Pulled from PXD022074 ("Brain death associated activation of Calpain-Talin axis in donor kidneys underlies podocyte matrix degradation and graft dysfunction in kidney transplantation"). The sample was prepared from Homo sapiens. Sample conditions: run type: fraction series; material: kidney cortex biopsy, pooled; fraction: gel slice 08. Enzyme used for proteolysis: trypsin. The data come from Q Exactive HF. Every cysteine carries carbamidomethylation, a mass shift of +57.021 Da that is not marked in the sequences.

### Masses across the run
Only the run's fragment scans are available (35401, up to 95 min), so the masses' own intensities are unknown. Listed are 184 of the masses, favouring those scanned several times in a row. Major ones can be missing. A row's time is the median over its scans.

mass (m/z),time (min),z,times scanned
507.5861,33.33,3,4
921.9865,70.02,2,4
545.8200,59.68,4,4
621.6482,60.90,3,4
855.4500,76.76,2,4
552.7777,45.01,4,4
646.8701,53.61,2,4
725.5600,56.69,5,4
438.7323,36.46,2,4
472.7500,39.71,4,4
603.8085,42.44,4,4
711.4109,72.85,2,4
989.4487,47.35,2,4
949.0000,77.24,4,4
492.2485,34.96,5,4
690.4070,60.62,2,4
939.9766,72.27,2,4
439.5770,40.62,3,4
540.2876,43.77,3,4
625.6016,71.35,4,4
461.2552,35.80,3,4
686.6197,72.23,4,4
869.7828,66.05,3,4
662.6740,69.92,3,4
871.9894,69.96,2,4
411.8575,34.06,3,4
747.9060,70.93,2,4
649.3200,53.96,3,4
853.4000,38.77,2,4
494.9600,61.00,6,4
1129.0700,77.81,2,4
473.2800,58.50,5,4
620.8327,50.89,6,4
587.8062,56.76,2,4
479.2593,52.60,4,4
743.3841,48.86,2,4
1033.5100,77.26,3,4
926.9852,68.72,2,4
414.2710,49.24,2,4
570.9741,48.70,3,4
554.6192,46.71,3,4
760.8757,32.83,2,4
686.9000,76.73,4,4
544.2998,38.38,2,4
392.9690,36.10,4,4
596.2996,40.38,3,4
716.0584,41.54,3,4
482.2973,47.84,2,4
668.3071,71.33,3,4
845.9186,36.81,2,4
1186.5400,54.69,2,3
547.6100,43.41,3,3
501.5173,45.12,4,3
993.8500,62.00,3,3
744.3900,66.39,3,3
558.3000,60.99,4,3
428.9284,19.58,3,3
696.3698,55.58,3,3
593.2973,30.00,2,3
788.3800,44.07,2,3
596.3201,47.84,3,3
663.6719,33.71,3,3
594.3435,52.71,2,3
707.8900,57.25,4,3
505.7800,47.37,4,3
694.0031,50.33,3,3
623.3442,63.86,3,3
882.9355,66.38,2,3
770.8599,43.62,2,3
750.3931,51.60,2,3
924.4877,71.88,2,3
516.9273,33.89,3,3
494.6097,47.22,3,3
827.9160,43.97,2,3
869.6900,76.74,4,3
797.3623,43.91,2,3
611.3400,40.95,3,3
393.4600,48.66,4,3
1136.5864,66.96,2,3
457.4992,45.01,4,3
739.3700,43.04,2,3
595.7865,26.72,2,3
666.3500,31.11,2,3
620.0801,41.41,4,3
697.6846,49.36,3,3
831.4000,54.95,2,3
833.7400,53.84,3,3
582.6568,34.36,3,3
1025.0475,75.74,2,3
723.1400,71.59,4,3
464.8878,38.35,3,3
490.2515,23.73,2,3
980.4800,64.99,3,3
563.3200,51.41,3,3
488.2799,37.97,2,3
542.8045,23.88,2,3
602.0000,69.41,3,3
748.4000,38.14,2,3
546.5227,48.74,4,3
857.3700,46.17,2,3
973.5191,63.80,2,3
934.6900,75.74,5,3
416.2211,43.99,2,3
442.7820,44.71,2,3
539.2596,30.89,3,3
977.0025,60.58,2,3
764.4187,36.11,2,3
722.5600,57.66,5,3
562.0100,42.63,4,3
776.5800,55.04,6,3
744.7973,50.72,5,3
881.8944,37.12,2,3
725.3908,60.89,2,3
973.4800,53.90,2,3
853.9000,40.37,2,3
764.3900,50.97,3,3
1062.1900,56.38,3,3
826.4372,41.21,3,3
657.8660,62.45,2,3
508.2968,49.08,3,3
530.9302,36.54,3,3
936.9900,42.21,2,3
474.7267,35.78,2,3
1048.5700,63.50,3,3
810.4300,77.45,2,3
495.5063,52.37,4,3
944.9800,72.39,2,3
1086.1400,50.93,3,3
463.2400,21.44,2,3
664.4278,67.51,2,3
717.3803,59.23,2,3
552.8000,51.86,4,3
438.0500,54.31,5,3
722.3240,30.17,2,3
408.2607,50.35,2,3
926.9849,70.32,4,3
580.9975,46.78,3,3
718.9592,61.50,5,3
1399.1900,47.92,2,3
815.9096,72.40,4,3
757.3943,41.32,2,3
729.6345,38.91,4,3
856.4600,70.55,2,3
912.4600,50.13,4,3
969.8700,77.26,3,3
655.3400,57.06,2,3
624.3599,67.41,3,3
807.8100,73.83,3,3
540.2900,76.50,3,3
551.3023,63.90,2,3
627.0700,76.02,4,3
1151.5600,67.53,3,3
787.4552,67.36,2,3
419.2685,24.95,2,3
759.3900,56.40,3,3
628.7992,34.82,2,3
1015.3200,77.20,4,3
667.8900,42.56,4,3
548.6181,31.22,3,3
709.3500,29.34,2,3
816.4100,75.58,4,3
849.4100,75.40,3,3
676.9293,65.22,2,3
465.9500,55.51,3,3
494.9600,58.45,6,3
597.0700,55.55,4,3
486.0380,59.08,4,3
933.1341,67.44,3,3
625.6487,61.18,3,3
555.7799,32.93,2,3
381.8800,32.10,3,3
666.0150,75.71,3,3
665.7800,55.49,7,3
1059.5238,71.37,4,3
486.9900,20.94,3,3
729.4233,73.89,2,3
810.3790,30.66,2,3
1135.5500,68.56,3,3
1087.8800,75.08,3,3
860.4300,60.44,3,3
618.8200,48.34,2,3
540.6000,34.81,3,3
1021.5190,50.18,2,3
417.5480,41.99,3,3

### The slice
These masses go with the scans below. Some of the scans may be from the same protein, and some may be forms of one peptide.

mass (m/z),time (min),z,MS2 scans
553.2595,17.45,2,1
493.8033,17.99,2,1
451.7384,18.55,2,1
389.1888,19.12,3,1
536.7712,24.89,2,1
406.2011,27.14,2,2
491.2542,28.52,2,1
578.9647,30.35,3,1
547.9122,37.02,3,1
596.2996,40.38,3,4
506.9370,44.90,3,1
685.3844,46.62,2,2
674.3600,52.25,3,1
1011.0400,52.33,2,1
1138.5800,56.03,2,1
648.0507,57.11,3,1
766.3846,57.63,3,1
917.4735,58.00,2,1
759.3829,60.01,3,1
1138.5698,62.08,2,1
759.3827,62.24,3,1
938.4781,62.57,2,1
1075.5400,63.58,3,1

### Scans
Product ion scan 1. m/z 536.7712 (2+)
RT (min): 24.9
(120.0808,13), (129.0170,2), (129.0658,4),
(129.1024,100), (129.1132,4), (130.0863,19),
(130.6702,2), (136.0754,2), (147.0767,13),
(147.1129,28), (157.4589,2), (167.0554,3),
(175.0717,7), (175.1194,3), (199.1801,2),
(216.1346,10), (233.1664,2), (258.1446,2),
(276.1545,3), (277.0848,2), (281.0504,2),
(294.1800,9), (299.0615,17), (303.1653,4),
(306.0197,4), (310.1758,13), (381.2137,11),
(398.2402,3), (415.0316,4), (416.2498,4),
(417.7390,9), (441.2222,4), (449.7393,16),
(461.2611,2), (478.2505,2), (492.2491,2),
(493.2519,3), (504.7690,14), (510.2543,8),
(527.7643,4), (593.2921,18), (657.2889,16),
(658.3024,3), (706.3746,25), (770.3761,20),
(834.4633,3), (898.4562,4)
What each peak is: 129.1024 y1-H2O | 147.1129 y1 | 706.3746 y6-CH4SO | 770.3761 y6 | 130.0863 y1-NH3 | 593.2921 y5-CH4SO | 657.2889 y5 | 449.7393 y7++ | 504.7690 parent-CH4SO++ | 120.0808 imm. F | 147.0767 a2 | 381.2137 y3 | 216.1346 internal-SK | 417.7390 y7-CH4SO++ | 294.1800 y2 | 510.2543 y4 | 175.0717 b2 | 303.1653 b3 | 416.2498 b4 | 441.2222 y7-NH3++ | 527.7643 parent-H2O++ | 898.4562 y7 | 493.2519 y8++ | 398.2402 b4-H2O | 492.2491 y4-H2O | 277.0848 internal-M(+15.99)E
First choice: SSKIM(+15.99)ESFK
Estimated confidence: 99%

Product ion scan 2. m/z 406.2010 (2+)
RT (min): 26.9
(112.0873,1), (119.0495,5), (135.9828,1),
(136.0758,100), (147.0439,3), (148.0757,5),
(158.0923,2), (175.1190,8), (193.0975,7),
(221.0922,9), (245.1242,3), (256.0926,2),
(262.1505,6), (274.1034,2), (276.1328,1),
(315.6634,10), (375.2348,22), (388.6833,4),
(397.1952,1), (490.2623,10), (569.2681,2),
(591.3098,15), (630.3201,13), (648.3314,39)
What each peak is: 136.0758 imm. Y | 648.3314 y6 | 375.2348 y3 | 591.3098 y5 | 630.3201 y6-H2O | 490.2623 y4 | 315.6634 y6-H2O++ | 221.0922 b2 | 175.1190 y1 | 193.0975 a2 | 262.1505 y2 | 245.1242 y2-NH3 | 274.1034 internal-GTD | 256.0926 internal-GTD-H2O | 158.0923 y1-NH3 | 397.1952 parent-H2O++ | 112.0873 imm. R-NH3
First choice: YGTDLSR
Estimated confidence: 99%

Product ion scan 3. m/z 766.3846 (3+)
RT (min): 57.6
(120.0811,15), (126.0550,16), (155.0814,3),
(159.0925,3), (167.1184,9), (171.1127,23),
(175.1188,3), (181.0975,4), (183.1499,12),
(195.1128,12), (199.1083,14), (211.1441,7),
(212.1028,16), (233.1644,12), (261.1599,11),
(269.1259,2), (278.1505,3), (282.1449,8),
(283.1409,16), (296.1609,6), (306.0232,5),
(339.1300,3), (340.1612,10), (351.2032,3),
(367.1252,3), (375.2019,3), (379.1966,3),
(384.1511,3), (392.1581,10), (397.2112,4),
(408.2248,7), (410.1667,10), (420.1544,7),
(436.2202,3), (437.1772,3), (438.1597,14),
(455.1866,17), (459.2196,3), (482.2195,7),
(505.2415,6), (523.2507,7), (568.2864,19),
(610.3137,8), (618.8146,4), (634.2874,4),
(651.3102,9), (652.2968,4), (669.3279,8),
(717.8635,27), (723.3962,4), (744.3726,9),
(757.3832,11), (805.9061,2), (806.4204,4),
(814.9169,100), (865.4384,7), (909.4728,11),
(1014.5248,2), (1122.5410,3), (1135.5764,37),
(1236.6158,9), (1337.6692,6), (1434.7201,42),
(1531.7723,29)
What each peak is: 814.9169 y13++ | 1434.7201 y11 | 1135.5764 y8 | 1531.7723 y12 | 717.8635 y11++ | 171.1127 internal-TP-CO | 568.2864 y8++ | 455.1866 b5 | 283.1409 internal-PNA | 212.1028 internal-PN | 120.0811 imm. F | 199.1083 internal-TP | 438.1597 b5-NH3 | 195.1128 internal-PP | 909.4728 y6 | 757.3832 y12-H2O++ | 340.1612 internal-GPNA | 167.1184 internal-PP-CO | 1236.6158 y9 | 651.3102 b7-H2O | 669.3279 b7 | 610.3137 y4 | 865.4384 y14++ | 482.2195 y3 | 296.1609 internal-TPP | 1337.6692 y10 | 723.3962 y5 | 181.0975 internal-TP-H2O | 397.2112 internal-PPTT | 618.8146 y9++ | 652.2968 b7-NH3 | 159.0925 imm. W | 384.1511 b4 | 175.1188 y1 | 278.1505 internal-TPP-H2O | 367.1252 b4-NH3 | 437.1772 b5-H2O | 155.0814 internal-GP | 269.1259 internal-GPN | 1014.5248 y17++ | 805.9061 y13-H2O++
First choice: DGPNALTPPPTTPEWIKFCR
Estimated confidence: 99%

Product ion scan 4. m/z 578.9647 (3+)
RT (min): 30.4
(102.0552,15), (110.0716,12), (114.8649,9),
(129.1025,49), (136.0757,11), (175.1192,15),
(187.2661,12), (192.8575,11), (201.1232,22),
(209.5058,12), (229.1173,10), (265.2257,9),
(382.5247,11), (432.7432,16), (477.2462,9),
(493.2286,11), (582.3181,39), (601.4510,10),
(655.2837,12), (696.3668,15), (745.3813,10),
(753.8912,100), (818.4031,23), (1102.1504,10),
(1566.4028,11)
What each peak is: 753.8912 y13++ | 582.3181 y10++ | 818.4031 y14++ | 201.1232 a2 | 432.7432 y7++ | 175.1192 y1 | 102.0552 imm. E | 696.3668 y12++ | 136.0757 imm. Y | 745.3813 b13++ | 229.1173 b2
First choice: VEDVEALDRKGYNAR
Estimated confidence: 99%

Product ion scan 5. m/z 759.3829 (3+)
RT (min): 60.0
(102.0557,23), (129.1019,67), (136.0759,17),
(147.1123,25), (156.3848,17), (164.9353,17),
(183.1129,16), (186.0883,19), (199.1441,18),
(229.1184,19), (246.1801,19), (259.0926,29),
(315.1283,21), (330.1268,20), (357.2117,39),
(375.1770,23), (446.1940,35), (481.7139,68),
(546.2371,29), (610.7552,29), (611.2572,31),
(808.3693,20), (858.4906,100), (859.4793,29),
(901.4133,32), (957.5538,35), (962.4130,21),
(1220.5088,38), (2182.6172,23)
What each peak is: 858.4906 y8 | 481.7139 b9++ | 129.1019 y1-H2O | 357.2117 y3-H2O | 1220.5088 b11 | 446.1940 b8++ | 957.5538 y9 | 611.2572 b11++ isotope | 610.7552 b11++ | 546.2371 b10++ | 259.0926 internal-EE | 147.1123 y1 | 102.0557 imm. E | 962.4130 b9 | 315.1283 internal-NAE | 330.1268 internal-AEE | 246.1801 y2 | 229.1184 internal-EV | 186.0883 internal-NA | 199.1441 internal-VV
First choice: N(+0.98)GEKM(+15.99)SINAEEVVVGDLVEVK
Estimated confidence: 75%
Other possibilities: NGEKM(+15.99)SIN(+0.98)AEEVVVGDLVEVK (prob. 10%); none of these (prob. 15%)

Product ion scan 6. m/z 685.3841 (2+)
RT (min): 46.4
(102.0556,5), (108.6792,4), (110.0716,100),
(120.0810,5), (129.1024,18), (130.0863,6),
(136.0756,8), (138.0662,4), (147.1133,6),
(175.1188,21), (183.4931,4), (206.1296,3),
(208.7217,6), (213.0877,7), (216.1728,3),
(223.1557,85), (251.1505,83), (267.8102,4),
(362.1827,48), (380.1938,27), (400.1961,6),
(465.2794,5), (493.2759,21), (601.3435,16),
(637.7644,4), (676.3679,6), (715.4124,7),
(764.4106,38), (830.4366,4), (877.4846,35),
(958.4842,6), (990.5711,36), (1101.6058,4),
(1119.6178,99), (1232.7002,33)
What each peak is: 110.0716 imm. H | 1119.6178 y9 | 223.1557 a2 | 251.1505 b2 | 362.1827 b3-H2O | 764.4106 y6 | 990.5711 y8 | 877.4846 y7 | 1232.7002 y10 | 380.1938 b3 | 175.1188 y1 | 493.2759 b4 | 601.3435 y5 | 136.0756 imm. Y | 676.3679 parent-H2O++ | 400.1961 y3-NH3 | 465.2794 a4 | 102.0556 imm. E | 1101.6058 y9-H2O
First choice: HLEIIYAINQR
Estimated confidence: 99%

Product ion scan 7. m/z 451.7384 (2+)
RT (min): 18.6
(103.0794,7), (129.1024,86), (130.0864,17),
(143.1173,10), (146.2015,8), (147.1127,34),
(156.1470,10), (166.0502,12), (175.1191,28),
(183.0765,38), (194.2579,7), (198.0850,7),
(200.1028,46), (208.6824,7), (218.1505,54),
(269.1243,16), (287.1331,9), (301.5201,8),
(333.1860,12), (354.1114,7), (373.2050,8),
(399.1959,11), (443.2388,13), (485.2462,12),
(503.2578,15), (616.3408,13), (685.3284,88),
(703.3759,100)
What each peak is: 703.3759 y6 | 685.3284 b6 | 129.1024 y1-H2O | 218.1505 y2 | 200.1028 b2 | 183.0765 b2-NH3 | 147.1127 y1 | 130.0864 y1-NH3 | 485.2462 internal-QAER
First choice: AQAEREAK
Estimated confidence: 85%
Other possibilities: none of these (prob. 15%)

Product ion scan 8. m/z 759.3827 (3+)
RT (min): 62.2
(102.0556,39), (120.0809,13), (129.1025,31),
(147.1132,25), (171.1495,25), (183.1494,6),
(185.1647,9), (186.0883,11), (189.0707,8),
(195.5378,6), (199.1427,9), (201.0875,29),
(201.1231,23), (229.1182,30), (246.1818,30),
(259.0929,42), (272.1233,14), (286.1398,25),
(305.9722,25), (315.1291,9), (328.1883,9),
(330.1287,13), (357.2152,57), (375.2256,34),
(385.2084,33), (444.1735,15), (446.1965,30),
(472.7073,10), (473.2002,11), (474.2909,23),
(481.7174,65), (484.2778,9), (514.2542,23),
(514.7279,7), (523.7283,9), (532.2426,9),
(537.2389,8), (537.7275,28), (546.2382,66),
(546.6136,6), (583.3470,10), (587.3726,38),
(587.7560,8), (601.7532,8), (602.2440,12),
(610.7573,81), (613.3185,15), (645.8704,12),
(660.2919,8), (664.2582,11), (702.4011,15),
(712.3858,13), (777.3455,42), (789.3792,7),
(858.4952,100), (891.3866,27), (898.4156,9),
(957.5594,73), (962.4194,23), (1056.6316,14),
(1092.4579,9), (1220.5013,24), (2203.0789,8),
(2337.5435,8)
What each peak is: 858.4952 y8 | 610.7573 b11++ | 957.5594 y9 | 546.2382 b10++ | 481.7174 b9++ | 357.2152 y3-H2O | 777.3455 b7 | 259.0929 internal-EE | 102.0556 imm. E | 587.3726 y5 | 375.2256 y3 | 385.2084 internal-VGDL | 129.1025 y1-H2O | 246.1818 y2 | 229.1182 internal-EV | 446.1965 b8++ | 201.0875 internal-AE | 537.7275 b10-NH3++ | 891.3866 b8 | 171.1495 internal-VV-CO | 147.1132 y1 | 286.1398 internal-GDL | 1220.5013 b11 | 201.1231 internal-SI | 962.4194 b9 | 474.2909 y4 | 444.1735 internal-NAEE | 702.4011 y6 | 1056.6316 y10 | 272.1233 internal-VGD | 330.1287 internal-AEE | 602.2440 b11-NH3++ | 186.0883 internal-NA | 664.2582 b6 | 473.2002 b9-NH3++ | 472.7073 b9-H2O++ | 328.1883 internal-EVV | 315.1291 internal-NAE | 199.1427 internal-VV | 660.2919 b12++ | 601.7532 b11-H2O++ | 537.2389 b10-H2O++
First choice: N(+0.98)GEKM(+15.99)SINAEEVVVGDLVEVK
Estimated confidence: 90%

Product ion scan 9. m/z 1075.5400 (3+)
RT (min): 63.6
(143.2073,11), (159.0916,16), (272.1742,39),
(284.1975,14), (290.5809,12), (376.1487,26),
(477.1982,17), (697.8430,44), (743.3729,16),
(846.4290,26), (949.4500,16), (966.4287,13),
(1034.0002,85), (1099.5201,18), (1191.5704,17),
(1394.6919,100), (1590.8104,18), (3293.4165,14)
What each peak is: 1394.6919 y12 | 1034.0002 y18++ | 697.8430 y12++ | 272.1742 a2 | 376.1487 internal-PYD | 846.4290 y15++ | 1590.8104 y14 | 1099.5201 y19++ | 1191.5704 y21++ | 477.1982 internal-PYDT | 743.3729 b6 | 949.4500 y8 | 159.0916 imm. W | 284.1975 internal-VLA
First choice: WLDTQVVLAMPYDTPVPGYKNNTVNTMR via the M+1 peak
Estimated confidence: 90%

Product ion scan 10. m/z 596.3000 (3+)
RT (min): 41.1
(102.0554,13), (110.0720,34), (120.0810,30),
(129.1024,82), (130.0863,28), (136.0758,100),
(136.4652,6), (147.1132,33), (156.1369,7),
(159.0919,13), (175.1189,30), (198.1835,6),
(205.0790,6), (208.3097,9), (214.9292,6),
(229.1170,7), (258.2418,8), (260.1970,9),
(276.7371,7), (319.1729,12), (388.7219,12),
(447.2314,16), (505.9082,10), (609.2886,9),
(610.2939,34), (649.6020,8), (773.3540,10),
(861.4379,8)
What each peak is: nothing assigned
First choice: none found

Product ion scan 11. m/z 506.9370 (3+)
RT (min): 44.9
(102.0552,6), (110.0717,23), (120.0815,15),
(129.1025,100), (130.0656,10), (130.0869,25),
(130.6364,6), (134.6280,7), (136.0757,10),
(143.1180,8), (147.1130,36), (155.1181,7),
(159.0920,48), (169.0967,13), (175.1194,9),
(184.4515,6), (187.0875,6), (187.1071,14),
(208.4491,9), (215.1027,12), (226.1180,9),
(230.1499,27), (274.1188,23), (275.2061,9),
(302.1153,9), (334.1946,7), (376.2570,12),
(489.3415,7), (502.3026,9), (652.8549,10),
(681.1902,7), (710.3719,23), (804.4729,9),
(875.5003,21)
What each peak is: 129.1025 y1-H2O | 159.0920 imm. W | 147.1130 y1 | 230.1499 internal-TK | 130.0869 y1-NH3 | 274.1188 internal-DW-CO | 710.3719 y11++ | 875.5003 y7 | 187.1071 a2 | 215.1027 b2 | 376.2570 y3 | 652.8549 y10++ | 275.2061 y2 | 302.1153 internal-DW | 502.3026 y8++ | 489.3415 y4 | 102.0552 imm. E
First choice: VDWDKAWEITKK
Estimated confidence: 99%

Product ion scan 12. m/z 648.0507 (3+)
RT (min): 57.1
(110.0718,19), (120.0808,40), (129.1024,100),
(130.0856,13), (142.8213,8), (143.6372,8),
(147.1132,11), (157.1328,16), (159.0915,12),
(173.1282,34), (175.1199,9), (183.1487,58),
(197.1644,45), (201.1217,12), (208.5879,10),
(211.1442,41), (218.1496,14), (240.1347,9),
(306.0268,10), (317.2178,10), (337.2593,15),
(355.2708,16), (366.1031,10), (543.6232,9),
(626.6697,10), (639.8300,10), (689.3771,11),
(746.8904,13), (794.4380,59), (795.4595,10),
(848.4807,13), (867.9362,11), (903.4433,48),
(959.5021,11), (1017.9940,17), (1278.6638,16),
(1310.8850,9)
What each peak is: 129.1024 y1-H2O | 794.4380 y14++ | 120.0808 imm. F | 355.2708 b3 | 1278.6638 y11 | 337.2593 b3-H2O | 218.1496 y2 | 130.0856 y1-NH3 | 201.1217 y2-NH3 | 689.3771 y12++ | 147.1132 y1 | 317.2178 y3 | 639.8300 y11++
First choice: KLLPLVSDEVFIRDVAK
Estimated confidence: 90%

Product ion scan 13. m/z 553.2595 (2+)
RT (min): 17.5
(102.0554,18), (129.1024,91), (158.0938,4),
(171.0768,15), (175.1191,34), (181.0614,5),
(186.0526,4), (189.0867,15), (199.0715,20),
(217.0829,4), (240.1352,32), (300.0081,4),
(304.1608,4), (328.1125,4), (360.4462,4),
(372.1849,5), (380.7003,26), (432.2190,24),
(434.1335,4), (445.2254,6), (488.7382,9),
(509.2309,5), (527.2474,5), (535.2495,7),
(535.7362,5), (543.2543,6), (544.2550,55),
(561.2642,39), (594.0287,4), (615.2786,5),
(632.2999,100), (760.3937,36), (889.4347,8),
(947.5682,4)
What each peak is: 632.2999 y5 | 544.2550 parent-H2O++ | 561.2642 y4 | 760.3937 y6 | 175.1191 y1 | 380.7003 y6++ | 432.2190 y3 | 199.0715 b2-H2O | 102.0554 a1 | 189.0867 a2 | 488.7382 y8++ | 889.4347 y7 | 543.2543 y4-H2O | 445.2254 y7++ | 372.1849 y6-NH3++ | 615.2786 y5-NH3 | 527.2474 b5-H2O | 328.1125 b3-H2O | 217.0829 b2 | 158.0938 y1-NH3 | 304.1608 y2
First choice: ESEKAEQER
Estimated confidence: 99%

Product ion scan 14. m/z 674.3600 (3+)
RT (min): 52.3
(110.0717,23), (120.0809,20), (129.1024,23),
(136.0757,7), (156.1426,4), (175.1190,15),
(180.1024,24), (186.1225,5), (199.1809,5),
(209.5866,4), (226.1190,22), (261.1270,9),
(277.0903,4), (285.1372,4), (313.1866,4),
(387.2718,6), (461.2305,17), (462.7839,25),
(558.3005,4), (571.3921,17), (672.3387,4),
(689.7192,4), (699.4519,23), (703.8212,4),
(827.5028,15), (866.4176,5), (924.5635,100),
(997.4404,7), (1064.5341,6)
What each peak is: 924.5635 y8 | 462.7839 y8++ | 699.4519 y6 | 226.1190 internal-PQ | 120.0809 imm. F | 571.3921 y5 | 827.5028 y7 | 175.1190 y1 | 261.1270 b2 | 997.4404 b8 | 387.2718 y3 | 313.1866 internal-QAL
First choice: IM(+15.99)ESFKNMVPQQALVIR via the M+1 peak
Estimated confidence: 95%

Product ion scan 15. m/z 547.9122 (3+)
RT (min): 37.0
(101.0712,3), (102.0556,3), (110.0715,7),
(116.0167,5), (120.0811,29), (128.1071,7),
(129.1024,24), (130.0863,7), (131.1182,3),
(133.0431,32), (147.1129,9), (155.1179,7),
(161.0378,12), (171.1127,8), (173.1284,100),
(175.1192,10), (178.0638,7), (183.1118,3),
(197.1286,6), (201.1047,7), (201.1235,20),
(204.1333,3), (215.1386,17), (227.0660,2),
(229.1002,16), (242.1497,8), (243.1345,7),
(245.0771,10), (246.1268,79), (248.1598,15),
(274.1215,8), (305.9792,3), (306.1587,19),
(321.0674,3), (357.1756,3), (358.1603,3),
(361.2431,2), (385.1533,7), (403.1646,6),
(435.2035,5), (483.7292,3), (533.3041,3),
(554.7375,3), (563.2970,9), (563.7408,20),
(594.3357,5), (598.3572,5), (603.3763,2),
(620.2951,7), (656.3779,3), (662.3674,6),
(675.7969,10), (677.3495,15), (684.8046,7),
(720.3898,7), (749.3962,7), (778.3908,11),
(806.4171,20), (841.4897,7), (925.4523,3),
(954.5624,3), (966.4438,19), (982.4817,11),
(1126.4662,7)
What each peak is: 246.1268 a2 | 133.0431 a1 | 563.7408 y9++ | 806.4171 y7 | 306.1587 y2 | 966.4438 y8 | 675.7969 y11-H2O++ | 175.1192 y1 | 563.2970 y4 | 274.1215 b2 | 749.3962 y6 | 1126.4662 y9 | 620.2951 y10++ | 385.1533 b3-H2O | 684.8046 y11++ | 403.1646 b3 | 662.3674 y5 | 435.2035 y3 | 483.7292 y8++ | 102.0556 imm. E | 554.7375 y9-H2O++
First choice: CIELCCGSVKEMR
Estimated confidence: 99%

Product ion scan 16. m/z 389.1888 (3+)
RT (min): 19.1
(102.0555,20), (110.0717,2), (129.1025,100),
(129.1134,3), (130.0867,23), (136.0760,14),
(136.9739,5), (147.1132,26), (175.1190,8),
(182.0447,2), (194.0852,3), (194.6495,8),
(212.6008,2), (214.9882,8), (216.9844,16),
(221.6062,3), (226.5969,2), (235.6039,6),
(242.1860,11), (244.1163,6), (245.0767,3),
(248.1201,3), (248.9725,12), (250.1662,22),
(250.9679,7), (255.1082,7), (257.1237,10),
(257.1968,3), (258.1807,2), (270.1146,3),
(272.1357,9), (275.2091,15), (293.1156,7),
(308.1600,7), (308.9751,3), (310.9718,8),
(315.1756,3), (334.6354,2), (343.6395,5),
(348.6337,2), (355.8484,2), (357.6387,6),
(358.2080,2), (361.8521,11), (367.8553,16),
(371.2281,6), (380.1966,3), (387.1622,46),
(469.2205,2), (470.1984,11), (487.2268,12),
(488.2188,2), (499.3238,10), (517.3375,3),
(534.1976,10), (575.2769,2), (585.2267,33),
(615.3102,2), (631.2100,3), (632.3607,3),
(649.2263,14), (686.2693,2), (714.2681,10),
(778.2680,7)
What each peak is: 129.1025 y1-H2O | 387.1622 b3 | 585.2267 b5-CH4SO | 147.1132 y1 | 130.0867 y1-NH3 | 250.1662 y4-H2O++ | 102.0555 imm. E | 367.8553 parent-CH4SO+++ | 275.2091 y2 | 649.2263 b5 | 470.1984 b4-CH4SO | 534.1976 b4 | 714.2681 b6-CH4SO | 499.3238 y4-H2O | 272.1357 b2 | 194.6495 y3++ | 778.2680 b6 | 255.1082 b2-NH3 | 371.2281 internal-ELK | 129.1134 imm. R | 194.0852 b3++ | 517.3375 y4 | 257.1968 y2-H2O | 632.3607 y5 | 631.2100 b5-H2O | 258.1807 y2-NH3
First choice: DRDM(+15.99)DELKK
Estimated confidence: 99%

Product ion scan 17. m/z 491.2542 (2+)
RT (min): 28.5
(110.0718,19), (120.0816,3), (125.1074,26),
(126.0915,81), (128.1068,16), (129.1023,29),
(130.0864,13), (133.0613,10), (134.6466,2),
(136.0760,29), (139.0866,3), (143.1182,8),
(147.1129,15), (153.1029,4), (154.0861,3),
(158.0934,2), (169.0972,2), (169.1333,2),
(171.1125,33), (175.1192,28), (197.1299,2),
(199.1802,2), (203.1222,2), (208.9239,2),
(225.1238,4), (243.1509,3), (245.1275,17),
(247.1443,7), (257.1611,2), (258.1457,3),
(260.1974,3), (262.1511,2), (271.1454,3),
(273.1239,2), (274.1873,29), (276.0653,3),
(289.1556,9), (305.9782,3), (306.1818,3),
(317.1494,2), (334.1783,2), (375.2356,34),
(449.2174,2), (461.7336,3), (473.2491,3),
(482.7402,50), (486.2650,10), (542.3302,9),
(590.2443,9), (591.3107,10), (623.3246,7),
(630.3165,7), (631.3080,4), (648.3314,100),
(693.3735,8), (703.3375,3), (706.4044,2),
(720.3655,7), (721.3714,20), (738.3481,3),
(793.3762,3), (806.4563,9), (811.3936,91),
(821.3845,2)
Compared with scan 2, this peptide measures about 170.11 Da heavier. Recurring here: that scan's y1, y2, y3, y5 and y6.
What each peak is: 648.3314 y6 | 811.3936 y7 | 482.7402 parent-NH3++ | 375.2356 y3 | 171.1125 b1 | 136.0760 imm. Y | 175.1192 y1 | 245.1275 y2-NH3 | 591.3107 y5 | 590.2443 b5-NH3 | 143.1182 a1 | 630.3165 y6-H2O | 631.3080 y6-NH3 | 306.1818 a2 | 703.3375 b6-NH3 | 158.0934 y1-NH3 | 317.1494 b2-NH3 | 334.1783 b2 | 262.1511 y2
First choice: (+42.01)-KYGTDLSR
Estimated confidence: 90%

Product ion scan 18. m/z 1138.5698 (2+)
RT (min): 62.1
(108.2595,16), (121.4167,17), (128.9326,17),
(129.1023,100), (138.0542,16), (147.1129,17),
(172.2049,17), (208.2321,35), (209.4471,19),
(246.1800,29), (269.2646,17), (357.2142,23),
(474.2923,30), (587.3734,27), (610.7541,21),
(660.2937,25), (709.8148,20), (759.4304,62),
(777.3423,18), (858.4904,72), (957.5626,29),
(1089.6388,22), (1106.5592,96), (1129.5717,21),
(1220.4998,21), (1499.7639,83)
The same neutral mass as scan 8, in a different charge state and at about the same time. Recurring here: that scan's b11++, b12++, y1, y2, y4, y5, y8 and y9.
What each peak is: 129.1023 y1-H2O | 858.4904 y8 | 759.4304 y7 | 474.2923 y4 | 957.5626 y9 | 246.1800 y2 | 587.3734 y5 | 660.2937 b12++ | 357.2142 y3-H2O | 1220.4998 b11 | 1129.5717 parent-H2O++ | 610.7541 b11++ | 709.8148 b13++ | 777.3423 b7 | 147.1129 y1
First choice: N(+0.98)GEKM(+15.99)SINAEEVVVGDLVEVK
Estimated confidence: 80%
Other possibilities: none of these (prob. 20%)

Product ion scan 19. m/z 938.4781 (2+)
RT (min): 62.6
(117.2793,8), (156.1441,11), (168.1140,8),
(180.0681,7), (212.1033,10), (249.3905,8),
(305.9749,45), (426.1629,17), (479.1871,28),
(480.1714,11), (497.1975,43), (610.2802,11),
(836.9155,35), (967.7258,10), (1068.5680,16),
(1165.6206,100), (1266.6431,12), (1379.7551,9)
What each peak is: 1165.6206 y10 | 497.1975 b5 | 479.1871 b5-H2O | 426.1629 b4 | 1068.5680 y9 | 480.1714 b5-NH3 | 610.2802 b6 | 212.1033 internal-PN | 1379.7551 y12
First choice: (+42.01)-DGPNALTPPPTTPEWIK
Estimated confidence: 35%
Other possibilities: none of these (prob. 65%)

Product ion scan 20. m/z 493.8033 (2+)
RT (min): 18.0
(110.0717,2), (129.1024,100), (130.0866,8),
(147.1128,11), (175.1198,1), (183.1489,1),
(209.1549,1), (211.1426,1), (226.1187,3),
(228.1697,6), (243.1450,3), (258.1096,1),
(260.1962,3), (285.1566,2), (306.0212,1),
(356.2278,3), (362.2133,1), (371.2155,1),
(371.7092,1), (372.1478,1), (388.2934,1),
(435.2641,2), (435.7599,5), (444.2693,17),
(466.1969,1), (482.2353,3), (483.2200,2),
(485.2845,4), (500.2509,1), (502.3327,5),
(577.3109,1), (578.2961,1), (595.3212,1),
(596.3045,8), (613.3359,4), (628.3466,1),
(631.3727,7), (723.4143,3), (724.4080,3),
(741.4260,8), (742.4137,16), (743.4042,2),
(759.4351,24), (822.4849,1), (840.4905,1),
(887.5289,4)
What each peak is: 129.1024 y1-H2O | 759.4351 y6 | 444.2693 y7++ | 742.4137 y6-NH3 | 147.1128 y1 | 130.0866 y1-NH3 | 741.4260 y6-H2O | 631.3727 y5 | 228.1697 b2 | 435.7599 y7-NH3++ | 502.3327 y4 | 485.2845 parent-NH3++ | 887.5289 y7 | 260.1962 y2 | 243.1450 internal-NK | 356.2278 b3 | 435.2641 y7-H2O++ | 371.2155 y6-H2O++ | 371.7092 y6-NH3++ | 840.4905 b7 | 822.4849 b7-H2O | 211.1426 b2-NH3 | 372.1478 internal-QEN | 388.2934 y3 | 258.1096 internal-QE
First choice: VKQENKLK
Estimated confidence: 99%

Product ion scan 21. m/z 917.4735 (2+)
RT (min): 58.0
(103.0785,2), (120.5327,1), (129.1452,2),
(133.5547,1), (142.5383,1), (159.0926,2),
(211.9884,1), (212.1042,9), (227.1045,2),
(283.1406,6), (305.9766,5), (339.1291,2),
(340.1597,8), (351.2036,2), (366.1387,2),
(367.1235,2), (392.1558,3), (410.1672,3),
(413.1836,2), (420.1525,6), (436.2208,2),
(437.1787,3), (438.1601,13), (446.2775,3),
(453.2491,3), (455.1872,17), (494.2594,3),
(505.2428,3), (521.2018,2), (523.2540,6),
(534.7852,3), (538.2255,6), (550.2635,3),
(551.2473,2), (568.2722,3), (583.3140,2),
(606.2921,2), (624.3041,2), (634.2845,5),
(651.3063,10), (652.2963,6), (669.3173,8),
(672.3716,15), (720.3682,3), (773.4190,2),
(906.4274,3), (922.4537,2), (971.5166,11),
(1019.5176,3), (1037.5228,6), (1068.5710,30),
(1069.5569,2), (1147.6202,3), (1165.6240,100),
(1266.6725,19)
Relative to scan 3, the neutral mass is about 463.20 Da lighter. Recurring here: that scan's b5 and b7. Moved by the same mass: that scan's y6 to 446.2775 (y3 here), y8 to 672.3716 (y5 here), y9 to 773.4190 (y6 here), y11 to 971.5166 (y8 here), y12 to 1068.5710 (y9 here).
What each peak is: 1165.6240 y10 | 1068.5710 y9 | 1266.6725 y11 | 455.1872 b5 | 672.3716 y5 | 438.1601 b5-NH3 | 971.5166 y8 | 651.3063 b7-H2O | 212.1042 internal-PN | 340.1597 internal-GPNA | 669.3173 b7 | 283.1406 internal-PNA | 652.2963 b7-NH3 | 437.1787 b5-H2O | 568.2722 b6 | 446.2775 y3 | 494.2594 internal-PPPTT | 1147.6202 y10-H2O | 550.2635 b6-H2O | 534.7852 y9++ | 583.3140 y10++ | 366.1387 b4-H2O | 413.1836 internal-PEW | 551.2473 b6-NH3 | 367.1235 b4-NH3 | 773.4190 y6 | 159.0926 imm. W | 227.1045 internal-PE
First choice: DGPNALTPPPTTPEWIK
Estimated confidence: 99%

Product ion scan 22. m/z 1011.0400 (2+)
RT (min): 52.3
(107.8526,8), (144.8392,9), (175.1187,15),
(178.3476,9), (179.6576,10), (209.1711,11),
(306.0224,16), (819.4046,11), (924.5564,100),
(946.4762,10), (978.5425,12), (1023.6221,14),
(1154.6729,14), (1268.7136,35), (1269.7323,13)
What each peak is: 924.5564 y8 | 1268.7136 y11 | 175.1187 y1 | 1023.6221 y9 | 1154.6729 y10 | 978.5425 parent-CH4SO++
First choice: IM(+15.99)ESFKNMVPQQALVIR via the M+1 peak
Estimated confidence: 90%

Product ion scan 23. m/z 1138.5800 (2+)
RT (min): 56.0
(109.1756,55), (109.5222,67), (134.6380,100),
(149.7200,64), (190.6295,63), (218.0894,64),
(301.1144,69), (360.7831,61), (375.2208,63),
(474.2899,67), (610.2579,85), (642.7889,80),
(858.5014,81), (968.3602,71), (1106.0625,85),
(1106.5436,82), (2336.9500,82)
What each peak is: 610.2579 b11++ | 858.5014 y8 | 301.1144 b3 | 474.2899 y4 | 375.2208 y3
First choice: NGEKM(+15.99)SINAEEVVVGDLVEVK via the M+1 peak
Estimated confidence: 85%
Other possibilities: none of these (prob. 15%)

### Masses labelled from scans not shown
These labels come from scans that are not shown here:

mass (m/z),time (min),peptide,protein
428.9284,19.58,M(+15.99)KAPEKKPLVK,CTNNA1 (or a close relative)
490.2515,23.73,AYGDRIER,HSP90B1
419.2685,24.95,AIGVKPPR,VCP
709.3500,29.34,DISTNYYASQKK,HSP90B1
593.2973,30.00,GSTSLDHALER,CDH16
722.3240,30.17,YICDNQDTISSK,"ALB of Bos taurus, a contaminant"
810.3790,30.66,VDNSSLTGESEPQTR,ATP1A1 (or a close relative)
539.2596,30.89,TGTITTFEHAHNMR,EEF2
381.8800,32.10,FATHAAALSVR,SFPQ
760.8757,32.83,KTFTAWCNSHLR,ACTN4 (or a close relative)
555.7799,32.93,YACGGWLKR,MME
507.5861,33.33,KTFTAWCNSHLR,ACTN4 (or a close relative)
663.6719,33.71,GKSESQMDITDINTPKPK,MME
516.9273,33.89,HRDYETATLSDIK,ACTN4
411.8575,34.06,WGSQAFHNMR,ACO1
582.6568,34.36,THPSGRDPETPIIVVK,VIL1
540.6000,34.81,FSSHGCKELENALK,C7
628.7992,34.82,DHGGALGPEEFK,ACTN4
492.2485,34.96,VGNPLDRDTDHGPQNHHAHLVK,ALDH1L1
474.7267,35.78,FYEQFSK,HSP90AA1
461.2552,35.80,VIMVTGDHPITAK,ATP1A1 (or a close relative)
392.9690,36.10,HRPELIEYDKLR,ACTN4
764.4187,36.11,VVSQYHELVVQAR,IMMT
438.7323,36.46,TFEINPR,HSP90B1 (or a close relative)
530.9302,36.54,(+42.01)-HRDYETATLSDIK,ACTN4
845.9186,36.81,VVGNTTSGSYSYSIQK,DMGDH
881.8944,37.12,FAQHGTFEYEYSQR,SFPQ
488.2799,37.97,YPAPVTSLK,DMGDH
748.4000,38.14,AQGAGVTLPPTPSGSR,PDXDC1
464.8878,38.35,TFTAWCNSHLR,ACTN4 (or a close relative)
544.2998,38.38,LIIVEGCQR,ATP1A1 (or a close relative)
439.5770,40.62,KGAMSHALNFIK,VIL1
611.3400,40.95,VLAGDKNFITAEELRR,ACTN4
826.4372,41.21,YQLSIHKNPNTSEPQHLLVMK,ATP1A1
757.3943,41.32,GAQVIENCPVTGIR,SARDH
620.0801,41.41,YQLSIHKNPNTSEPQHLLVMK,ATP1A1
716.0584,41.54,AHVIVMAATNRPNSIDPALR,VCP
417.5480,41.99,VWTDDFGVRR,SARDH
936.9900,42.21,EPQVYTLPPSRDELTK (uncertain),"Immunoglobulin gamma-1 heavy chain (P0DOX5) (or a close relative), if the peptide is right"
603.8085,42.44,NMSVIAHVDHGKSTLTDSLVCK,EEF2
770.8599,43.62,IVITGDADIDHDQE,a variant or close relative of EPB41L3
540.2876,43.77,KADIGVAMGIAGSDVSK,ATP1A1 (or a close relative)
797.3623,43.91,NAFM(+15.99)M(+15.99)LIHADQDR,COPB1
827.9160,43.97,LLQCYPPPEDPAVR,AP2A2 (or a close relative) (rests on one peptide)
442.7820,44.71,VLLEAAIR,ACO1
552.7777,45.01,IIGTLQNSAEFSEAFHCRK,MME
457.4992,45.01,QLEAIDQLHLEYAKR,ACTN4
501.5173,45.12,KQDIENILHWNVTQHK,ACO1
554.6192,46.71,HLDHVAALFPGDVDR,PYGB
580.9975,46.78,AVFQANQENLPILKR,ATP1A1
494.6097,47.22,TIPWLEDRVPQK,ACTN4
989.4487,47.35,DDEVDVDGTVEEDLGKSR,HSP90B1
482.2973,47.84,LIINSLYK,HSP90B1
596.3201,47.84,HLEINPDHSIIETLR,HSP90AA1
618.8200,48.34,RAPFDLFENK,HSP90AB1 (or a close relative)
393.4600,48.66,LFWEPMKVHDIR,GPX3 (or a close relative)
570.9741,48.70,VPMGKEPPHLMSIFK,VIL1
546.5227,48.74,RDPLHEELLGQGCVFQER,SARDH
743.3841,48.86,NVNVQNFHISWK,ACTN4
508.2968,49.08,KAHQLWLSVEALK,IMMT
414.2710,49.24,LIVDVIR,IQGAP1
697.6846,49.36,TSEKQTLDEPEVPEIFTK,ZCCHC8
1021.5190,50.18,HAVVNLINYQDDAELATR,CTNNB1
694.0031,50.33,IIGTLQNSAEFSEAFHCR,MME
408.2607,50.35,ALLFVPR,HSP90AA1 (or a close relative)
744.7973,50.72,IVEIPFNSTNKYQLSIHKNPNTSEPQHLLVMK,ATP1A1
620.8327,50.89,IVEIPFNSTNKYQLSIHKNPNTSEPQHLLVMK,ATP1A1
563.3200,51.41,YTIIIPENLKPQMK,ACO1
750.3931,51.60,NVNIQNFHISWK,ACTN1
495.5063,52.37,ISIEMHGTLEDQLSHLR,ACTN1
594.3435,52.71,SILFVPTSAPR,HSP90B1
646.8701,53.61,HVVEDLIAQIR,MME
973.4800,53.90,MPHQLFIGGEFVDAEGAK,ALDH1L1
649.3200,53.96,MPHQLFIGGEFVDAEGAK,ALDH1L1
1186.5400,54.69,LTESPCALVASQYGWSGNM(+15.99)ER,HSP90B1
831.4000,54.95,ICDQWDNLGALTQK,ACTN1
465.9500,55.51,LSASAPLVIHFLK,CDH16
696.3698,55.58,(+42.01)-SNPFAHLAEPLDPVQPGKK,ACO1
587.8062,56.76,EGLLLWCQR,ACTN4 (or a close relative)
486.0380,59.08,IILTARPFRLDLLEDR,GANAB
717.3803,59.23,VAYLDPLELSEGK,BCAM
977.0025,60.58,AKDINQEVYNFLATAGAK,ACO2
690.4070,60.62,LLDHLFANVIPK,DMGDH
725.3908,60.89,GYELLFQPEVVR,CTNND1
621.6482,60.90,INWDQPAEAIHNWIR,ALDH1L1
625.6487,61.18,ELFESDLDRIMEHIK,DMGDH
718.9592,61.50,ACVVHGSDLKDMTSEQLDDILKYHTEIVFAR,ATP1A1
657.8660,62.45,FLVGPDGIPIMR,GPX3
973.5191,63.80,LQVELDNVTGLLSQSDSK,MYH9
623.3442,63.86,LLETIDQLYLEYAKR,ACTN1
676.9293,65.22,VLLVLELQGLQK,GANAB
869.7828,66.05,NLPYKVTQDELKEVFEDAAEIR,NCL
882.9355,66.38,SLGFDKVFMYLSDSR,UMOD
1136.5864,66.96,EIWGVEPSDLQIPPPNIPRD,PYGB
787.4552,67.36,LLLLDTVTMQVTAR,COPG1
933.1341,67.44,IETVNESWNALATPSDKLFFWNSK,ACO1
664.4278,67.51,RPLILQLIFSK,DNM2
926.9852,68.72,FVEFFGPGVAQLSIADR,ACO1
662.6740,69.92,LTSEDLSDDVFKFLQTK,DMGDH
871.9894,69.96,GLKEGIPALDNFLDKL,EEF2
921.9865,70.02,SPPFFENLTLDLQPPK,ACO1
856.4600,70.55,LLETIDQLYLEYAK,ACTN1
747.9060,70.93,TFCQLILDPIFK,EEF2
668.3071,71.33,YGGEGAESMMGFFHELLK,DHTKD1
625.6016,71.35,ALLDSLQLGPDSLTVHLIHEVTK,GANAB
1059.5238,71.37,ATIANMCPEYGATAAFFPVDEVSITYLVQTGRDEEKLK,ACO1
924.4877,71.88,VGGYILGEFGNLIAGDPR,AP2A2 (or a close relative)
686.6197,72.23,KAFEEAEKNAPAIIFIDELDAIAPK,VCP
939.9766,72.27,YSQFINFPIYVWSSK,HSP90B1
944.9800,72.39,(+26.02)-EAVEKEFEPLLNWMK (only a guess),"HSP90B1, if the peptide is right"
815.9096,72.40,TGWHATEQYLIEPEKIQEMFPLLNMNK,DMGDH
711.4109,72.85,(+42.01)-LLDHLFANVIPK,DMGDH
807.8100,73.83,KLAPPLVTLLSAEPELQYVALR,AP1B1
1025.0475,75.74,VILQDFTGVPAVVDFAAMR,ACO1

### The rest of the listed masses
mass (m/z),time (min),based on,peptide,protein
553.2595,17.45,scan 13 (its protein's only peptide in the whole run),ESEKAEQER,EPS15L1 (rests on one peptide)
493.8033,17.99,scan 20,VKQENKLK,PYGB (or a close relative)
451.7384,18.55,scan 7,AQAEREAK,PLEC
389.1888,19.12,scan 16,DRDM(+15.99)DELKK,ATP1A1
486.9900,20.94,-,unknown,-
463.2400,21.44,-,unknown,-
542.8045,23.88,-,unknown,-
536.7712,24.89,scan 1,SSKIM(+15.99)ESFK,ATP1A1 (or a close relative)
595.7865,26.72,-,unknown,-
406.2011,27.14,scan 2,YGTDLSR,ATP1A1
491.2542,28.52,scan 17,(+42.01)-KYGTDLSR,ATP1A1
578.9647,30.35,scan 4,VEDVEALDRKGYNAR,PYGB
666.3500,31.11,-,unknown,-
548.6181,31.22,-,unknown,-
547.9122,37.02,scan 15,CIELCCGSVKEMR,ATP1A1
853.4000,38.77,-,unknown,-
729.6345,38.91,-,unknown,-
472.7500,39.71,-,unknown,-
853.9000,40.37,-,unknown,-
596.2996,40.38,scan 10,unknown,-
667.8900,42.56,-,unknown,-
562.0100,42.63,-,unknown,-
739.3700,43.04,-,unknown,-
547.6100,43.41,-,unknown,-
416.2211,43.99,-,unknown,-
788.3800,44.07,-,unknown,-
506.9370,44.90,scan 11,VDWDKAWEITKK,PYGB
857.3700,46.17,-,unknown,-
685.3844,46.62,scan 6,HLEIIYAINQR,PYGB
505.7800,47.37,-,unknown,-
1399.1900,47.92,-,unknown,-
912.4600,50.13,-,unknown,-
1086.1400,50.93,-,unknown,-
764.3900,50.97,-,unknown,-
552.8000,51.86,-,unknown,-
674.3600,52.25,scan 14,IM(+15.99)ESFKNMVPQQALVIR via the M+1 peak,ATP1A1 (or a close relative)
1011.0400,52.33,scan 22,IM(+15.99)ESFKNMVPQQALVIR via the M+1 peak,ATP1A1 (or a close relative)
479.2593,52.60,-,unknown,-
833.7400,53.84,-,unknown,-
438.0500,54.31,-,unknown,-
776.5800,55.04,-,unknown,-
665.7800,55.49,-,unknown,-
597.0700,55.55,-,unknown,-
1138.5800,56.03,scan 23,NGEKM(+15.99)SINAEEVVVGDLVEVK via the M+1 peak,ATP1A1
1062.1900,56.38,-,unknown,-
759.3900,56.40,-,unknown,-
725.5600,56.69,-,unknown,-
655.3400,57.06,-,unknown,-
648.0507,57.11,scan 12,KLLPLVSDEVFIRDVAK,PYGB
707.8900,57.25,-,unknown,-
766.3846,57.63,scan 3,DGPNALTPPPTTPEWIKFCR,ATP1A1
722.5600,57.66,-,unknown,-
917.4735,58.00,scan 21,DGPNALTPPPTTPEWIK,ATP1A1
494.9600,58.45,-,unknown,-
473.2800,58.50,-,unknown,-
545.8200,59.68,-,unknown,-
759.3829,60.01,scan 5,N(+0.98)GEKM(+15.99)SINAEEVVVGDLVEVK (site uncertain),ATP1A1
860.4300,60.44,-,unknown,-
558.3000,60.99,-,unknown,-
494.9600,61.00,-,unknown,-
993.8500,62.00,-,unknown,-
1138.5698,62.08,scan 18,N(+0.98)GEKM(+15.99)SINAEEVVVGDLVEVK (uncertain),"ATP1A1, if the peptide is right"
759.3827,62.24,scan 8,N(+0.98)GEKM(+15.99)SINAEEVVVGDLVEVK,ATP1A1
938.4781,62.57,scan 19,(+42.01)-DGPNALTPPPTTPEWIK (only a guess),"ATP1A1, if the peptide is right"
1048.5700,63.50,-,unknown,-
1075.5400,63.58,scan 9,WLDTQVVLAMPYDTPVPGYKNNTVNTMR via the M+1 peak,PYGB
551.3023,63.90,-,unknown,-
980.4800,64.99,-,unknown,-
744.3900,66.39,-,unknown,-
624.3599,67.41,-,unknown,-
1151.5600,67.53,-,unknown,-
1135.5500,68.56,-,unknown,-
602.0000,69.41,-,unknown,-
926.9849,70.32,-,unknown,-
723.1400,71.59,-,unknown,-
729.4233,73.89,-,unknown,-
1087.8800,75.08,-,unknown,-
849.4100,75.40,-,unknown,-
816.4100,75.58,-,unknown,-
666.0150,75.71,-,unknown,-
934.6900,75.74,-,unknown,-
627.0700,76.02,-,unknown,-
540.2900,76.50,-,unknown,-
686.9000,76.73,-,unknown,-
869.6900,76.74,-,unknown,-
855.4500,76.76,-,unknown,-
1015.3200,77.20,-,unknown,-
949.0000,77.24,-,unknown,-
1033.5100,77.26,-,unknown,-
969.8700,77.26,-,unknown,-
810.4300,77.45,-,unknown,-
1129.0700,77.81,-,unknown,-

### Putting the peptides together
- Scans 1, 2, 3, 5, 8, 14, 15, 16, 17, 21, 22 and 23: 9 peptides of Sodium/potassium-transporting ATPase subunit alpha-1 (ATP1A1, P05023). These scans cover residues 29-37, 54-61, 75-94, 154-194 and 459-471 of its 1023 residues. 2 of the peptides could also come from a close relative. Scans 18 and 19 may belong here too.
- Scans 4, 6, 9, 11, 12 and 20: 6 peptides of Glycogen phosphorylase, brain form (PYGB, P11216). These scans cover residues 216-243, 360-371, 400-410, 521-545 and 716-730 of its 843 residues. 1 of the peptides could also come from a close relative.